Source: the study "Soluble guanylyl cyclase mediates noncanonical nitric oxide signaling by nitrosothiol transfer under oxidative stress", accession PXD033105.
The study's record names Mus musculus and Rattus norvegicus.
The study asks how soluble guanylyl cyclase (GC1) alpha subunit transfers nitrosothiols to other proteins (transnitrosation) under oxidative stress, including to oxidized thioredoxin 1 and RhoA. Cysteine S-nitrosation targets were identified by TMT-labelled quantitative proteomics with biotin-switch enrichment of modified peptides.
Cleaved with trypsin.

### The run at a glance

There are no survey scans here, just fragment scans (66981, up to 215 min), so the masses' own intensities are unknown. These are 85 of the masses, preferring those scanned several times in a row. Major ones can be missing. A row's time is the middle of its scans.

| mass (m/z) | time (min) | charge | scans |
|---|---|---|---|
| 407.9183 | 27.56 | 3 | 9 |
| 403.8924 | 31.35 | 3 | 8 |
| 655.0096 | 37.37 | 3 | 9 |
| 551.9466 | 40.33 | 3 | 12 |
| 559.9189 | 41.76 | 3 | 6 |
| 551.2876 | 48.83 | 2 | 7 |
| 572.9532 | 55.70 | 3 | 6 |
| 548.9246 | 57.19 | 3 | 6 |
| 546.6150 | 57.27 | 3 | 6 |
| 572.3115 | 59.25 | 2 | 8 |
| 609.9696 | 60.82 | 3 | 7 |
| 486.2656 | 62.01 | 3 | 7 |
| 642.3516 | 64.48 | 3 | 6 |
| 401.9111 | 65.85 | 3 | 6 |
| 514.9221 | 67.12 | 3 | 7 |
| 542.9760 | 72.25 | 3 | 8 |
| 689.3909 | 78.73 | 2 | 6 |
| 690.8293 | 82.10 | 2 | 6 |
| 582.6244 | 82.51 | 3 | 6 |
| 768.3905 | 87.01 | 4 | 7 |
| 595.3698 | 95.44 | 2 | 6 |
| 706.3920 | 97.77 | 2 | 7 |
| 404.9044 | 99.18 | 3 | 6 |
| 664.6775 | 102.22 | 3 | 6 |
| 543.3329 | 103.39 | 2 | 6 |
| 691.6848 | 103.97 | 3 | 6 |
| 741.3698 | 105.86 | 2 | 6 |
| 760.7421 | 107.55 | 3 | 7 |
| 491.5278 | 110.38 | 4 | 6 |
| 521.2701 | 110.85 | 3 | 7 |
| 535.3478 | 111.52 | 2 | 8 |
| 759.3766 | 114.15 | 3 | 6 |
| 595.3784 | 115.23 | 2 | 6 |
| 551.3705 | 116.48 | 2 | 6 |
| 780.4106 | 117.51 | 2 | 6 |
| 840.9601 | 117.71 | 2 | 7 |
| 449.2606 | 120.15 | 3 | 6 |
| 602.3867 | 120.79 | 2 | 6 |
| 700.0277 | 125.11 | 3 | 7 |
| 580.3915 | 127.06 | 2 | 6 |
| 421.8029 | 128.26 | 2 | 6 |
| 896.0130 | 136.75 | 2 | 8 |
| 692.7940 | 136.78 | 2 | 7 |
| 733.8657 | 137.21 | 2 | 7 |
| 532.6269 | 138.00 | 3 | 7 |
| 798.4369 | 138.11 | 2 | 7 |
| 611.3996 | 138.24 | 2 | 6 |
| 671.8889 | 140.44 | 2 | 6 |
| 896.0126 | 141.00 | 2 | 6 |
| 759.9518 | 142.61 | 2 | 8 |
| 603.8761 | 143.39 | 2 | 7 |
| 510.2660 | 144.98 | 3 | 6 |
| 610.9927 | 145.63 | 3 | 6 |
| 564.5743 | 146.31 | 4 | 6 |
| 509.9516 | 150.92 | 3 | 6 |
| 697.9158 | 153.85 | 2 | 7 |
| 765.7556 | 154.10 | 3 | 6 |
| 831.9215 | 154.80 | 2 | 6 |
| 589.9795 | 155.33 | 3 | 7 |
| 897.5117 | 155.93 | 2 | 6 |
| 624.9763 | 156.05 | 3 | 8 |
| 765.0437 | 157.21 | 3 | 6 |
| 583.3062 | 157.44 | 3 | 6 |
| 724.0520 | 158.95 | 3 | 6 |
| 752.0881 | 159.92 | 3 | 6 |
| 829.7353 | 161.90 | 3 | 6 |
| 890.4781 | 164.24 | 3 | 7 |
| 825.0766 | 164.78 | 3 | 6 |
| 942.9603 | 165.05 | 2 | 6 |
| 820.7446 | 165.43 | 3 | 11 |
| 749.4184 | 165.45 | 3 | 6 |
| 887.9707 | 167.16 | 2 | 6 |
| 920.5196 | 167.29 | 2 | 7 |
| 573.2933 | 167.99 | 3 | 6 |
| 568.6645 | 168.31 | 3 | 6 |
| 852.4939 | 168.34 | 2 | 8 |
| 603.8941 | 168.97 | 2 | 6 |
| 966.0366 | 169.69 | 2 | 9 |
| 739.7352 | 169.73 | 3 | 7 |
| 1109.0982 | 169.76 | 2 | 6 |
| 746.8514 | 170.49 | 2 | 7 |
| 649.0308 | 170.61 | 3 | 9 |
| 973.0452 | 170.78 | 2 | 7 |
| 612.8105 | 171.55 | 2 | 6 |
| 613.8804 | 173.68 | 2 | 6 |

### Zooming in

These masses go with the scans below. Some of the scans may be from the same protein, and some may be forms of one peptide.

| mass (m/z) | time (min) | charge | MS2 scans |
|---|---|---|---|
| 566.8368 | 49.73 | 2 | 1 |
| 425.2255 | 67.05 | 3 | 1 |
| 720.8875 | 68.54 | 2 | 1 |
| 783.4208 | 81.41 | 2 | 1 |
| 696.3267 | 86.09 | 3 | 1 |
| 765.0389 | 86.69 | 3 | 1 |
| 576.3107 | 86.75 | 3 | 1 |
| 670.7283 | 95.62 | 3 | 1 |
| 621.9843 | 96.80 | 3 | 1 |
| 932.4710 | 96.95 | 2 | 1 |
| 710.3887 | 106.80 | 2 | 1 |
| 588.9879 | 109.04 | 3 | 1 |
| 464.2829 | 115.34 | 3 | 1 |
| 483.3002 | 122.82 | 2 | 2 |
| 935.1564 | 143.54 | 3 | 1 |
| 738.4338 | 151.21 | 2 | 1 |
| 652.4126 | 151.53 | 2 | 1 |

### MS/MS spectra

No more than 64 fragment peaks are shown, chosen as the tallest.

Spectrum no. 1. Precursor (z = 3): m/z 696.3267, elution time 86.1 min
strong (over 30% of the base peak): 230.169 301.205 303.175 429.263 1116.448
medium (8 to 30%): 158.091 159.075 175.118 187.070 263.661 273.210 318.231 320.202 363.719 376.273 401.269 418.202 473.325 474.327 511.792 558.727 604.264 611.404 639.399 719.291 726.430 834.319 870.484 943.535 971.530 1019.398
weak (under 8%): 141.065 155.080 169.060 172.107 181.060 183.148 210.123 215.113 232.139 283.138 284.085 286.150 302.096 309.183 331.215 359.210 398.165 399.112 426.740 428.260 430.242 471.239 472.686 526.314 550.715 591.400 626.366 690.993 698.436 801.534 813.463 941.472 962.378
Explained peaks: 175.118 = y1 | 232.139 = y2 | 303.175 = y3 | 418.202 = y4 | 604.264 = y6 | 719.291 = y7 | 834.319 = y8 | 962.378 = y9 | 1019.398 = y10 | 1116.448 = y11 | 558.727 = y11(2+) | 301.205 = b1 | 429.263 = b2 | 526.314 = b3 | 639.399 = b4 | 726.430 = b5 | 813.463 = b6 | 870.484 = b7 | 971.530 = b8 | 158.091 = y1-NH3 | 215.113 = y2-NH3 | 286.150 = y3-NH3 | 472.686 = y9-H2O(2+) | 273.210 = a1 | 401.269 = a2 | 611.404 = a4 | 698.436 = a5 | 943.535 = a8 | 141.065 = int. GT-H2O | 155.080 = int. PG | 159.075 = int. GT | 169.060 = int. GE-H2O | 187.070 = int. GE | 283.138 = int. PGQ | 284.085 = int. DGE-H2O | 302.096 = int. DGE | 398.165 = int. PGQD | 230.169 = whole tag
Peptide call: [TMT6plex]-AQPLSSGTPGQDDGEDAGR
How sure: 0.99
Could also be: none close
From: Homeobox protein cut-like 1 (Cux1, P53565, Rattus norvegicus)

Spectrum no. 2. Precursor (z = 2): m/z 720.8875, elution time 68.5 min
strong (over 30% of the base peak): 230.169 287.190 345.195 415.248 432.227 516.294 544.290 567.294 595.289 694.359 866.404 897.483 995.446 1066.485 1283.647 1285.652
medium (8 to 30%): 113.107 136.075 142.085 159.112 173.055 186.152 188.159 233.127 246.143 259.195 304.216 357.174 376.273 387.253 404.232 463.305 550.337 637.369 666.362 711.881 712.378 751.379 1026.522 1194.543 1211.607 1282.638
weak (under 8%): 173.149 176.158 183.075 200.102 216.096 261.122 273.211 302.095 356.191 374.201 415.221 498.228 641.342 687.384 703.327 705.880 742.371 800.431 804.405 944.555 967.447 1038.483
Explained peaks: 376.273 = y1 | 463.305 = y2 | 550.337 = y3 | 637.369 = y4 | 800.431 = y5 | 897.483 = y6 | 1026.522 = y7 | 287.190 = b1 | 415.248 = b2 | 544.290 = b3 | 641.342 = b4 | 804.405 = b5 | 259.195 = a1 | 387.253 = a2 | 516.294 = a3 | 711.881 = parent-H2O(2+) | 712.378 = parent-NH3(2+) | 136.075 = Imm-Y | 230.169 = whole tag
Peptide call: [TMT6plex]-GQEPYSSSK[TMT6plex]
How sure: 0.99
Could also be: none close
From: 3-keto-steroid reductase/17-beta-hydroxysteroid dehydrogenase 7 (Hsd17b7, Q62904, Rattus norvegicus)

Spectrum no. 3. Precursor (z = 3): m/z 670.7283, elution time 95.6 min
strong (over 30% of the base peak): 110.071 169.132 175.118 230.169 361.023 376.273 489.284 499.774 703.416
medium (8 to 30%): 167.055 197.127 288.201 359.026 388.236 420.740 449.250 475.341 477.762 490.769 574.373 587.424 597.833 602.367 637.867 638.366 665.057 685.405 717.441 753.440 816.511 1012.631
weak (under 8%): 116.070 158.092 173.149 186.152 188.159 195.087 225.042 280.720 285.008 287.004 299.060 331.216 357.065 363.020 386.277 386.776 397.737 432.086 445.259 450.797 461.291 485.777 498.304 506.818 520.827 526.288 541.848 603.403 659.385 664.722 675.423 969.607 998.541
Explained peaks: 376.273 = y1 | 475.341 = y2 | 603.403 = y3 | 717.441 = y4 | 816.511 = y5 | 1012.631 = y7 | 506.818 = y7(2+) | 331.216 = b1 | 388.236 = b2 | 489.284 = b3 | 602.367 = b4 | 703.416 = b5 | 420.740 = b6(2+) | 449.250 = b7(2+) | 998.541 = b8 | 499.774 = b8(2+) | 597.833 = b10(2+) | 498.304 = y7-NH3(2+) | 685.405 = b5-H2O | 490.769 = b8-H2O(2+) | 638.366 = b11-H2O(2+) | 461.291 = a3 | 574.373 = a4 | 675.423 = a5 | 664.722 = parent-H2O(3+) | 665.057 = parent-NH3(3+) | 169.132 = int. PV-CO | 195.087 = int. HG | 197.127 = int. PV | 110.071 = Imm-H | 230.169 = whole tag
Peptide call: [TMT6plex]-TGTITHGTPVVNQVK[TMT6plex]
How sure: 0.99
Could also be: none close
From: Copper-transporting ATPase 1 (Atp7a, P70705, Rattus norvegicus)

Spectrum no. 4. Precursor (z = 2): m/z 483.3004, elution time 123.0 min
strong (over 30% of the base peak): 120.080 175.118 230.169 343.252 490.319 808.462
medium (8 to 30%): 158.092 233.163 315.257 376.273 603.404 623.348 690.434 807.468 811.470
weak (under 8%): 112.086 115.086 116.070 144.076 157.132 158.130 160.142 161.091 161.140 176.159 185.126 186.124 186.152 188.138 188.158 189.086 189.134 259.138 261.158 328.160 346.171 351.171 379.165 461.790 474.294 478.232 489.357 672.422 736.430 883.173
Explained peaks: none made
Peptide call: unassigned

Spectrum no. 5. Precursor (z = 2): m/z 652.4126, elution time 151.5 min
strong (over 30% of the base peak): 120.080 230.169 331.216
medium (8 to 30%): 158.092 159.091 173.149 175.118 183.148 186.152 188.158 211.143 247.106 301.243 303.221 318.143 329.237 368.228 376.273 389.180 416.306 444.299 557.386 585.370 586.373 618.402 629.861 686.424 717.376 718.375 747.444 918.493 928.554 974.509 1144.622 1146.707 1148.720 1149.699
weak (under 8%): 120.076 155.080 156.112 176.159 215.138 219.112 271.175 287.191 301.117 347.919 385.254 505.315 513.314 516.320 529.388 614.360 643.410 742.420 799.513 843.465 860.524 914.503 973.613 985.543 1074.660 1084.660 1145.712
Explained peaks: 376.273 = y1 | 505.315 = y2 | 618.402 = y3 | 747.444 = y4 | 860.524 = y5 | 973.613 = y6 | 331.216 = b1 | 444.299 = b2 | 557.386 = b3 | 686.424 = b4 | 799.513 = b5 | 928.554 = b6 | 303.221 = a1 | 416.306 = a2 | 529.388 = a3 | 643.410 = parent-H2O(2+) | 230.169 = whole tag
Peptide call: [TMT6plex]-TLLELEK[TMT6plex]
How sure: 0.99
Could also be: none close
From: 3-keto-steroid reductase/17-beta-hydroxysteroid dehydrogenase 7 (Hsd17b7, Q62904, Rattus norvegicus) (or a close relative)

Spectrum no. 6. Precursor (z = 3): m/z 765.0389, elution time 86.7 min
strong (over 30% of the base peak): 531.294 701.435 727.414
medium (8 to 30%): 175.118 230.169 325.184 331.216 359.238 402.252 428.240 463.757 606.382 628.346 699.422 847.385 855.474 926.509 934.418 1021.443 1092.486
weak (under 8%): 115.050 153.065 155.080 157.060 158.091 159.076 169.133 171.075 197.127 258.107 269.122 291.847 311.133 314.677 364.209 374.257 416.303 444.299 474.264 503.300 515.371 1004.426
Explained peaks: 175.118 = y1 | 359.238 = y3 | 474.264 = y4 | 847.385 = y8 | 934.418 = y9 | 1021.443 = y10 | 1092.486 = y11 | 331.216 = b1 | 402.252 = b2 | 531.294 = b3 | 628.346 = b4 | 727.414 = b5 | 855.474 = b6 | 926.509 = b7 | 158.091 = y1-NH3 | 1004.426 = y10-NH3 | 374.257 = a2 | 503.300 = a3 | 699.422 = a5 | 159.076 = int. AS | 169.133 = int. PV-CO | 197.127 = int. PV | 325.184 = int. PVQ | 230.169 = whole tag
Peptide call: [TMT6plex]-TAEPVQASSTASSGNSDDAIR
How sure: 0.99
Could also be: none close
From: Homeobox protein cut-like 1 (Cux1, P53565, Rattus norvegicus)

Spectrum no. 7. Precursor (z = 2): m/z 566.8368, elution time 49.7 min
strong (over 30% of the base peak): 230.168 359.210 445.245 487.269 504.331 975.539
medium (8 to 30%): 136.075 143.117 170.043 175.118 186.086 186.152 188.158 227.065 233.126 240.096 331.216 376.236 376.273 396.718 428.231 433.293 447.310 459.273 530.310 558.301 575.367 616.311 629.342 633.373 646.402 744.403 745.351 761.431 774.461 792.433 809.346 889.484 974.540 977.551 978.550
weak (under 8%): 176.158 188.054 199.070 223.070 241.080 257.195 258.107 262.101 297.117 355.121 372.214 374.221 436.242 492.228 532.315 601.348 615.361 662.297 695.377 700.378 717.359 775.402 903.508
Explained peaks: 376.273 = y1 | 433.293 = y2 | 504.331 = y3 | 575.367 = y4 | 646.402 = y5 | 774.461 = y6 | 359.210 = b1 | 487.269 = b2 | 558.301 = b3 | 629.342 = b4 | 700.378 = b5 | 331.216 = a1 | 459.273 = a2 | 530.310 = a3 | 601.348 = a4 | 230.168 = whole tag
Peptide call: [TMT6plex]-EQAAAGK[TMT6plex]
How sure: 0.99
Could also be: none close
From: Eukaryotic translation initiation factor 2A (Eif2a, Q8BJW6, Mus musculus) (or a close relative)

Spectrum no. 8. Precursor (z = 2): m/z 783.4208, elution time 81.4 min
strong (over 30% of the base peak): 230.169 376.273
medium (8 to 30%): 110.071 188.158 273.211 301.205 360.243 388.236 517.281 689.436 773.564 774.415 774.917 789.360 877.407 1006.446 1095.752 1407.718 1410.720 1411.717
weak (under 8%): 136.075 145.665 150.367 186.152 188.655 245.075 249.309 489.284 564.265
Explained peaks: 376.273 = y1 | 689.436 = y4 | 301.205 = b1 | 388.236 = b2 | 517.281 = b3 | 877.407 = b7 | 1006.446 = b8 | 273.211 = a1 | 360.243 = a2 | 489.284 = a3 | 774.415 = parent-H2O(2+) | 245.075 = int. DE | 230.169 = whole tag | 774.917 = parent-H2O(2+) isotope
Peptide call: [TMT6plex]-ASETGSDEAIK[TMT6plex]
How sure: 0.99
Could also be: none close
From: Homeobox protein cut-like 1 (Cux1, P53565, Rattus norvegicus)

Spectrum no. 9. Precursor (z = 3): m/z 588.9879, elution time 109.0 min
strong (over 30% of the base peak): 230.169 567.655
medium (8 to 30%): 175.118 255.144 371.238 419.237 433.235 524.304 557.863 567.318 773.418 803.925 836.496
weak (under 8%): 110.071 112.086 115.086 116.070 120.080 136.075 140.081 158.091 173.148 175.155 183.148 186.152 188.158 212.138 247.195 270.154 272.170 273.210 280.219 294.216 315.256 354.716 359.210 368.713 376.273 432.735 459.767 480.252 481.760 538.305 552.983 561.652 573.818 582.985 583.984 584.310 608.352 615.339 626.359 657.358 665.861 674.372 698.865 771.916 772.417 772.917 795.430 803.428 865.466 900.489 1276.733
Explained peaks: 175.118 = y1 | 272.170 = y2 | 371.238 = y3 | 803.428 = y7 | 900.489 = y8 | 294.216 = b1(2+) | 368.713 = b2(2+) | 865.466 = b3 | 433.235 = b3(2+) | 481.760 = b4(2+) | 538.305 = b5(2+) | 573.818 = b6(2+) | 158.091 = y1-NH3 | 255.144 = y2-NH3 | 626.359 = y6-CH4SO | 836.496 = y8-CH4SO | 567.655 = parent-CH4SO(3+) | 582.985 = parent-H2O(3+) | 112.086 = Imm-R-NH3 | 230.169 = whole tag
Peptide call: [TMT6plex]-K[TMT6plex]C[Methylthio]EPIAM[Oxidation]TVPR
How sure: 0.99
Could also be: none close
From: Coronin-1A (Coro1a, Q91ZN1, Rattus norvegicus)

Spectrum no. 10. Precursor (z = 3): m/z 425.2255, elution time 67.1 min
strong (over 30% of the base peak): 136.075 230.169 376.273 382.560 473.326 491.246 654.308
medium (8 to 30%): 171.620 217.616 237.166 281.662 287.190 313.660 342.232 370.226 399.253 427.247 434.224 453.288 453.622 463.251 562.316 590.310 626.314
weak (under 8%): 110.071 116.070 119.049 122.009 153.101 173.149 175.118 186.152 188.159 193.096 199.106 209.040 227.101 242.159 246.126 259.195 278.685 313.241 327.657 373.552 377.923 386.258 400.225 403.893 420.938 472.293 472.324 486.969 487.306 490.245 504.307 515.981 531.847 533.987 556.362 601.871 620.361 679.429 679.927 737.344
Explained peaks: 376.273 = y1 | 473.326 = y2 | 237.166 = y2(2+) | 620.361 = y3 | 287.190 = b1 | 434.224 = b2 | 491.246 = b3 | 654.308 = b4 | 556.362 = y3-CH4SO | 370.226 = b2-CH4SO | 427.247 = b3-CH4SO | 590.310 = b4-CH4SO | 737.344 = b5-CH4SO | 259.195 = a1 | 463.251 = a3 | 626.314 = a4 | 403.893 = parent-CH4SO(3+) | 136.075 = Imm-Y | 230.169 = whole tag
Peptide call: [TMT6plex]-GM[Oxidation]GYM[Oxidation]PK[TMT6plex]
How sure: 0.99
Could also be: none close
From: Coronin-1A (Coro1a, Q91ZN1, Rattus norvegicus) (or a close relative)

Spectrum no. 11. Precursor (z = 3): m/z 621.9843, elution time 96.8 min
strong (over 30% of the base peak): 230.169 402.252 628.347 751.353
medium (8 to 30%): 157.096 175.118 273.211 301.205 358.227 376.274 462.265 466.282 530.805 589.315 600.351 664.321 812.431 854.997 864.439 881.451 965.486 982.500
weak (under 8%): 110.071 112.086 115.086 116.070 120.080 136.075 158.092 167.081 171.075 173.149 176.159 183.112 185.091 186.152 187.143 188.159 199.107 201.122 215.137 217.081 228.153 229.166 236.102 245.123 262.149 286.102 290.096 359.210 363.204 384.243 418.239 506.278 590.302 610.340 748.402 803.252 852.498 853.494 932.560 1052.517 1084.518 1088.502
Explained peaks: 175.118 = y1 | 262.149 = y2 | 462.265 = y4 | 664.321 = y6 | 751.353 = y7 | 864.439 = y8 | 965.486 = y9 | 1052.517 = y10 | 301.205 = b1 | 402.252 = b2 | 628.347 = b4 | 812.431 = b6 | 158.092 = y1-NH3 | 245.123 = y2-NH3 | 384.243 = b2-H2O | 610.340 = b4-H2O | 881.451 = b7-H2O | 982.500 = b8-H2O | 273.211 = a1 | 600.351 = a4 | 157.096 = int. PS-CO | 167.081 = int. PS-H2O | 183.112 = int. LS-H2O | 185.091 = int. PS | 187.143 = int. TL-CO | 199.107 = int. TP | 201.122 = int. LS | 215.137 = int. TL | 217.081 = int. DT | 290.096 = int. SSD | 112.086 = Imm-R-NH3 | 230.169 = whole tag
Peptide call: [TMT6plex]-ATPEPSSTLSSDTVSR
How sure: 0.99
Could also be: none close
From: Coronin-1A (Coro1a, Q91ZN1, Rattus norvegicus)

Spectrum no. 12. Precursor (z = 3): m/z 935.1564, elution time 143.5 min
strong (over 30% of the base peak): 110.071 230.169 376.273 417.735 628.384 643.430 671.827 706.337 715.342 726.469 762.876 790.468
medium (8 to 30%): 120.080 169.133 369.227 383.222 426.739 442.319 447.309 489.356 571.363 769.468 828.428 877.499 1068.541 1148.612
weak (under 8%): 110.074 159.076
Explained peaks: 376.273 = y1 | 447.309 = y2 | 643.430 = y4 | 790.468 = y5 | 1148.612 = y9 | 442.319 = b2 | 571.363 = b3 | 628.384 = b4 | 383.222 = b5(2+) | 426.739 = b6(2+) | 671.827 = b10(2+) | 715.342 = b11(2+) | 828.428 = b13(2+) | 726.469 = y5-CH4SO | 417.735 = b6-H2O(2+) | 706.337 = b11-H2O(2+) | 762.876 = b12-H2O(2+) | 159.076 = int. TG | 110.071 = Imm-H | 230.169 = whole tag
Peptide call: [TMT6plex]-VIEGHSM[Oxidation]VDESLITGEAM[Oxidation]PVAK[TMT6plex]
How sure: 0.99
Could also be: none close
From: Copper-transporting ATPase 1 (Atp7a, P70705, Rattus norvegicus)

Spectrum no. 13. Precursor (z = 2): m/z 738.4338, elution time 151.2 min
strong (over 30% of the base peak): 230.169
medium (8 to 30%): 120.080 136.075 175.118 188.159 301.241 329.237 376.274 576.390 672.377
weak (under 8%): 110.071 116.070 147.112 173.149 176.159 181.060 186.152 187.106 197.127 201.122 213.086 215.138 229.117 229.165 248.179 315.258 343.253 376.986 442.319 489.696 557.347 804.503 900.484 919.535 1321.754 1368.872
Explained peaks: 376.274 = y1 | 576.390 = y3 | 804.503 = y5 | 919.535 = y6 | 329.237 = b1 | 442.319 = b2 | 557.347 = b3 | 672.377 = b4 | 900.484 = b6 | 301.241 = a1 | 230.169 = whole tag
Peptide call: [TMT6plex]-VIDDLDTVK[TMT6plex]
How sure: 0.99
Could also be: none close
From: E3 ubiquitin-protein ligase MIB2 (Mib2, Q68LP1, Rattus norvegicus)

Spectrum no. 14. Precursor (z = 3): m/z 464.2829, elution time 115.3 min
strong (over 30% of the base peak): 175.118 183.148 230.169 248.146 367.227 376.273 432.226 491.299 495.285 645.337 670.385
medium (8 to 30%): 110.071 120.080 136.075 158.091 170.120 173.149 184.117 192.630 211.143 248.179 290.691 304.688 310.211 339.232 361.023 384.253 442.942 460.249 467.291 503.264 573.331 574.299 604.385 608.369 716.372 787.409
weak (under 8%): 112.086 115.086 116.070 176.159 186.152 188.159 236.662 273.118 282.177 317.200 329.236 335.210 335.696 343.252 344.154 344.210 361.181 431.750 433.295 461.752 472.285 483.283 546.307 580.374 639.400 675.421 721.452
Explained peaks: 175.118 = y1 | 361.181 = y3 | 460.249 = y4 | 573.331 = y5 | 670.385 = y6 | 335.696 = y6(2+) | 367.227 = b1 | 184.117 = b1(2+) | 495.285 = b2 | 248.146 = b2(2+) | 608.369 = b3 | 304.688 = b3(2+) | 721.452 = b4 | 158.091 = y1-NH3 | 273.118 = y2-NH3 | 344.154 = y3-NH3 | 339.232 = a1 | 467.291 = a2 | 580.374 = a3 | 183.148 = int. LP-CO | 211.143 = int. LP | 310.211 = int. PLV | 110.071 = Imm-H | 112.086 = Imm-R-NH3 | 230.169 = whole tag
Peptide call: [TMT6plex]-HQLLPLVADR
How sure: 0.99
Could also be: none close
From: E3 ubiquitin-protein ligase MIB2 (Mib2, Q68LP1, Rattus norvegicus)

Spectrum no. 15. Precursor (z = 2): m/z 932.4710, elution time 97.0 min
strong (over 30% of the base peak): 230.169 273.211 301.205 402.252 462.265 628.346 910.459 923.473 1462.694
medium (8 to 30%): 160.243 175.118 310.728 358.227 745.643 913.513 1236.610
Same neutral mass as scan 11, in a different charge state and at about the same time. The peaks in common include scan 11's b1, b2, b4, y1 and y4.
Explained peaks: 175.118 = y1 | 462.265 = y4 | 1236.610 = y12 | 1462.694 = y14 | 301.205 = b1 | 402.252 = b2 | 628.346 = b4 | 273.211 = a1 | 923.473 = parent-H2O(2+) | 230.169 = whole tag
Peptide call: [TMT6plex]-ATPEPSSTLSSDTVSR
How sure: 0.90
Could also be: none close
From: Coronin-1A (Coro1a, Q91ZN1, Rattus norvegicus)

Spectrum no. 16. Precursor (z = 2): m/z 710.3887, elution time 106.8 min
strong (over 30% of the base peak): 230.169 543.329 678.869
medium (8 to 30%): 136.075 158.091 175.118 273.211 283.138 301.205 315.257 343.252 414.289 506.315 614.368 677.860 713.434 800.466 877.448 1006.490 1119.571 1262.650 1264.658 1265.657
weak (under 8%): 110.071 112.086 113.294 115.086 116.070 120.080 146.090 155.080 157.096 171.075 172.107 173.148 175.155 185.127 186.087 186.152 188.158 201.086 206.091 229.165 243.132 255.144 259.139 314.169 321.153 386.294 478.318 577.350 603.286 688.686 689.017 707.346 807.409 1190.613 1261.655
Explained peaks: 175.118 = y1 | 707.346 = y6 | 877.448 = y8 | 1006.490 = y9 | 1119.571 = y10 | 301.205 = b1 | 414.289 = b2 | 543.329 = b3 | 614.368 = b4 | 713.434 = b5 | 800.466 = b6 | 158.091 = y1-NH3 | 321.153 = y2-NH3 | 603.286 = y5-NH3 | 273.211 = a1 | 386.294 = a2 | 283.138 = int. PGQ | 314.169 = int. IEA | 112.086 = Imm-R-NH3 | 136.075 = Imm-Y | 230.169 = whole tag
Peptide call: [TMT6plex]-AIEAVSPGQYR
How sure: 0.99
Could also be: none close
From: Copper-transporting ATPase 1 (Atp7a, P70705, Rattus norvegicus)

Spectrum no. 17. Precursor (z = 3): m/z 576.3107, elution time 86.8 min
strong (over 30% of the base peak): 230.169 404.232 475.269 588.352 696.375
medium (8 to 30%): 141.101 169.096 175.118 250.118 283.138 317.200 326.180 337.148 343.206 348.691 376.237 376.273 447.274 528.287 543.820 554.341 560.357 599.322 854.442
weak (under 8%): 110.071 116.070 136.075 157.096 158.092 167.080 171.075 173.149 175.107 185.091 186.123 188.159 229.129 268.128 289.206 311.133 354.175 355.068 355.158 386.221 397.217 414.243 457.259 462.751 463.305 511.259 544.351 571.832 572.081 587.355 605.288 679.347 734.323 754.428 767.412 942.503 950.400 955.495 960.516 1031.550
Explained peaks: 175.118 = y1 | 343.206 = y3 | 414.243 = y4 | 528.287 = y5 | 599.322 = y6 | 696.375 = y7 | 348.691 = y7(2+) | 767.412 = y8 | 854.442 = y9 | 955.495 = y10 | 317.200 = b1 | 404.232 = b2 | 475.269 = b3 | 588.352 = b4 | 960.516 = b8 | 1031.550 = b9 | 158.092 = y1-NH3 | 229.129 = y2-NH3 | 326.180 = y3-NH3 | 397.217 = y4-NH3 | 511.259 = y5-NH3 | 679.347 = y7-NH3 | 386.221 = b2-H2O | 457.259 = b3-H2O | 754.428 = b6-H2O | 942.503 = b8-H2O | 289.206 = a1 | 376.237 = a2 | 447.274 = a3 | 560.357 = a4 | 141.101 = int. AP-CO | 157.096 = int. PS-CO | 167.080 = int. PS-H2O | 169.096 = int. AP | 185.091 = int. PS | 283.138 = int. PAN | 354.175 = int. APAN | 230.169 = whole tag
Peptide call: [TMT6plex]-SSALPSTSAPANAPAR
How sure: 0.99
Could also be: none close
From: Homeobox protein cut-like 1 (Cux1, P53565, Rattus norvegicus)

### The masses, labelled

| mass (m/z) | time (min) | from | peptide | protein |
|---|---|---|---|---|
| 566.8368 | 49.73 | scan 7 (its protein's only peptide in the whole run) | [TMT6plex]-EQAAAGK[TMT6plex] | Eif2a (or a close relative) (rests on one peptide) |
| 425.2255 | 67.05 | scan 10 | [TMT6plex]-GM[Oxidation]GYM[Oxidation]PK[TMT6plex] | Coro1a (or a close relative) |
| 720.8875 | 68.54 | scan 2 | [TMT6plex]-GQEPYSSSK[TMT6plex] | Hsd17b7 |
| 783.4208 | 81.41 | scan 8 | [TMT6plex]-ASETGSDEAIK[TMT6plex] | Cux1 |
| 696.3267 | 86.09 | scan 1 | [TMT6plex]-AQPLSSGTPGQDDGEDAGR | Cux1 |
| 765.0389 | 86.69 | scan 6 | [TMT6plex]-TAEPVQASSTASSGNSDDAIR | Cux1 |
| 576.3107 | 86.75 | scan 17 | [TMT6plex]-SSALPSTSAPANAPAR | Cux1 |
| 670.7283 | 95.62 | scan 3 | [TMT6plex]-TGTITHGTPVVNQVK[TMT6plex] | Atp7a |
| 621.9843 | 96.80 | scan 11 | [TMT6plex]-ATPEPSSTLSSDTVSR | Coro1a |
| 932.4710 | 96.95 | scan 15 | [TMT6plex]-ATPEPSSTLSSDTVSR | Coro1a |
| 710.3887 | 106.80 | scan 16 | [TMT6plex]-AIEAVSPGQYR | Atp7a |
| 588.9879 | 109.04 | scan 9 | [TMT6plex]-K[TMT6plex]C[Methylthio]EPIAM[Oxidation]TVPR | Coro1a |
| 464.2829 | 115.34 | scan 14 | [TMT6plex]-HQLLPLVADR | Mib2 |
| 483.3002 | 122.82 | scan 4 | unknown | - |
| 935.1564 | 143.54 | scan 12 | [TMT6plex]-VIEGHSM[Oxidation]VDESLITGEAM[Oxidation]PVAK[TMT6plex] | Atp7a |
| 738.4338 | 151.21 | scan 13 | [TMT6plex]-VIDDLDTVK[TMT6plex] | Mib2 |
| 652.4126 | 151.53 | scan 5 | [TMT6plex]-TLLELEK[TMT6plex] | Hsd17b7 (or a close relative) |

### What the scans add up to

- Scans 1, 6, 8 and 17: 4 peptides of Homeobox protein cut-like 1 (Cux1, P53565, Rattus norvegicus). These scans cover residues 649-659, 674-694, 1368-1386 and 1438-1453 of its 1504 residues.
- Scans 2 and 5: 2 peptides of 3-keto-steroid reductase/17-beta-hydroxysteroid dehydrogenase 7 (Hsd17b7, Q62904, Rattus norvegicus). These scans cover residues 189-197 and 315-321 of its 334 residues. 1 of the peptides could also come from a close relative.
- Scans 3, 12 and 16: 3 peptides of Copper-transporting ATPase 1 (Atp7a, P70705, Rattus norvegicus). These scans cover residues 334-344, 854-875 and 1038-1052 of its 1492 residues.
- Scans 9, 10, 11 and 15: 3 peptides of Coronin-1A (Coro1a, Q91ZN1, Rattus norvegicus). These scans cover residues 318-324, 344-354 and 417-432 of its 461 residues. 1 of the peptides could also come from a close relative.
- Scans 13 and 14: 2 peptides of E3 ubiquitin-protein ligase MIB2 (Mib2, Q68LP1, Rattus norvegicus). These scans cover residues 336-344 and 726-735 of its 971 residues.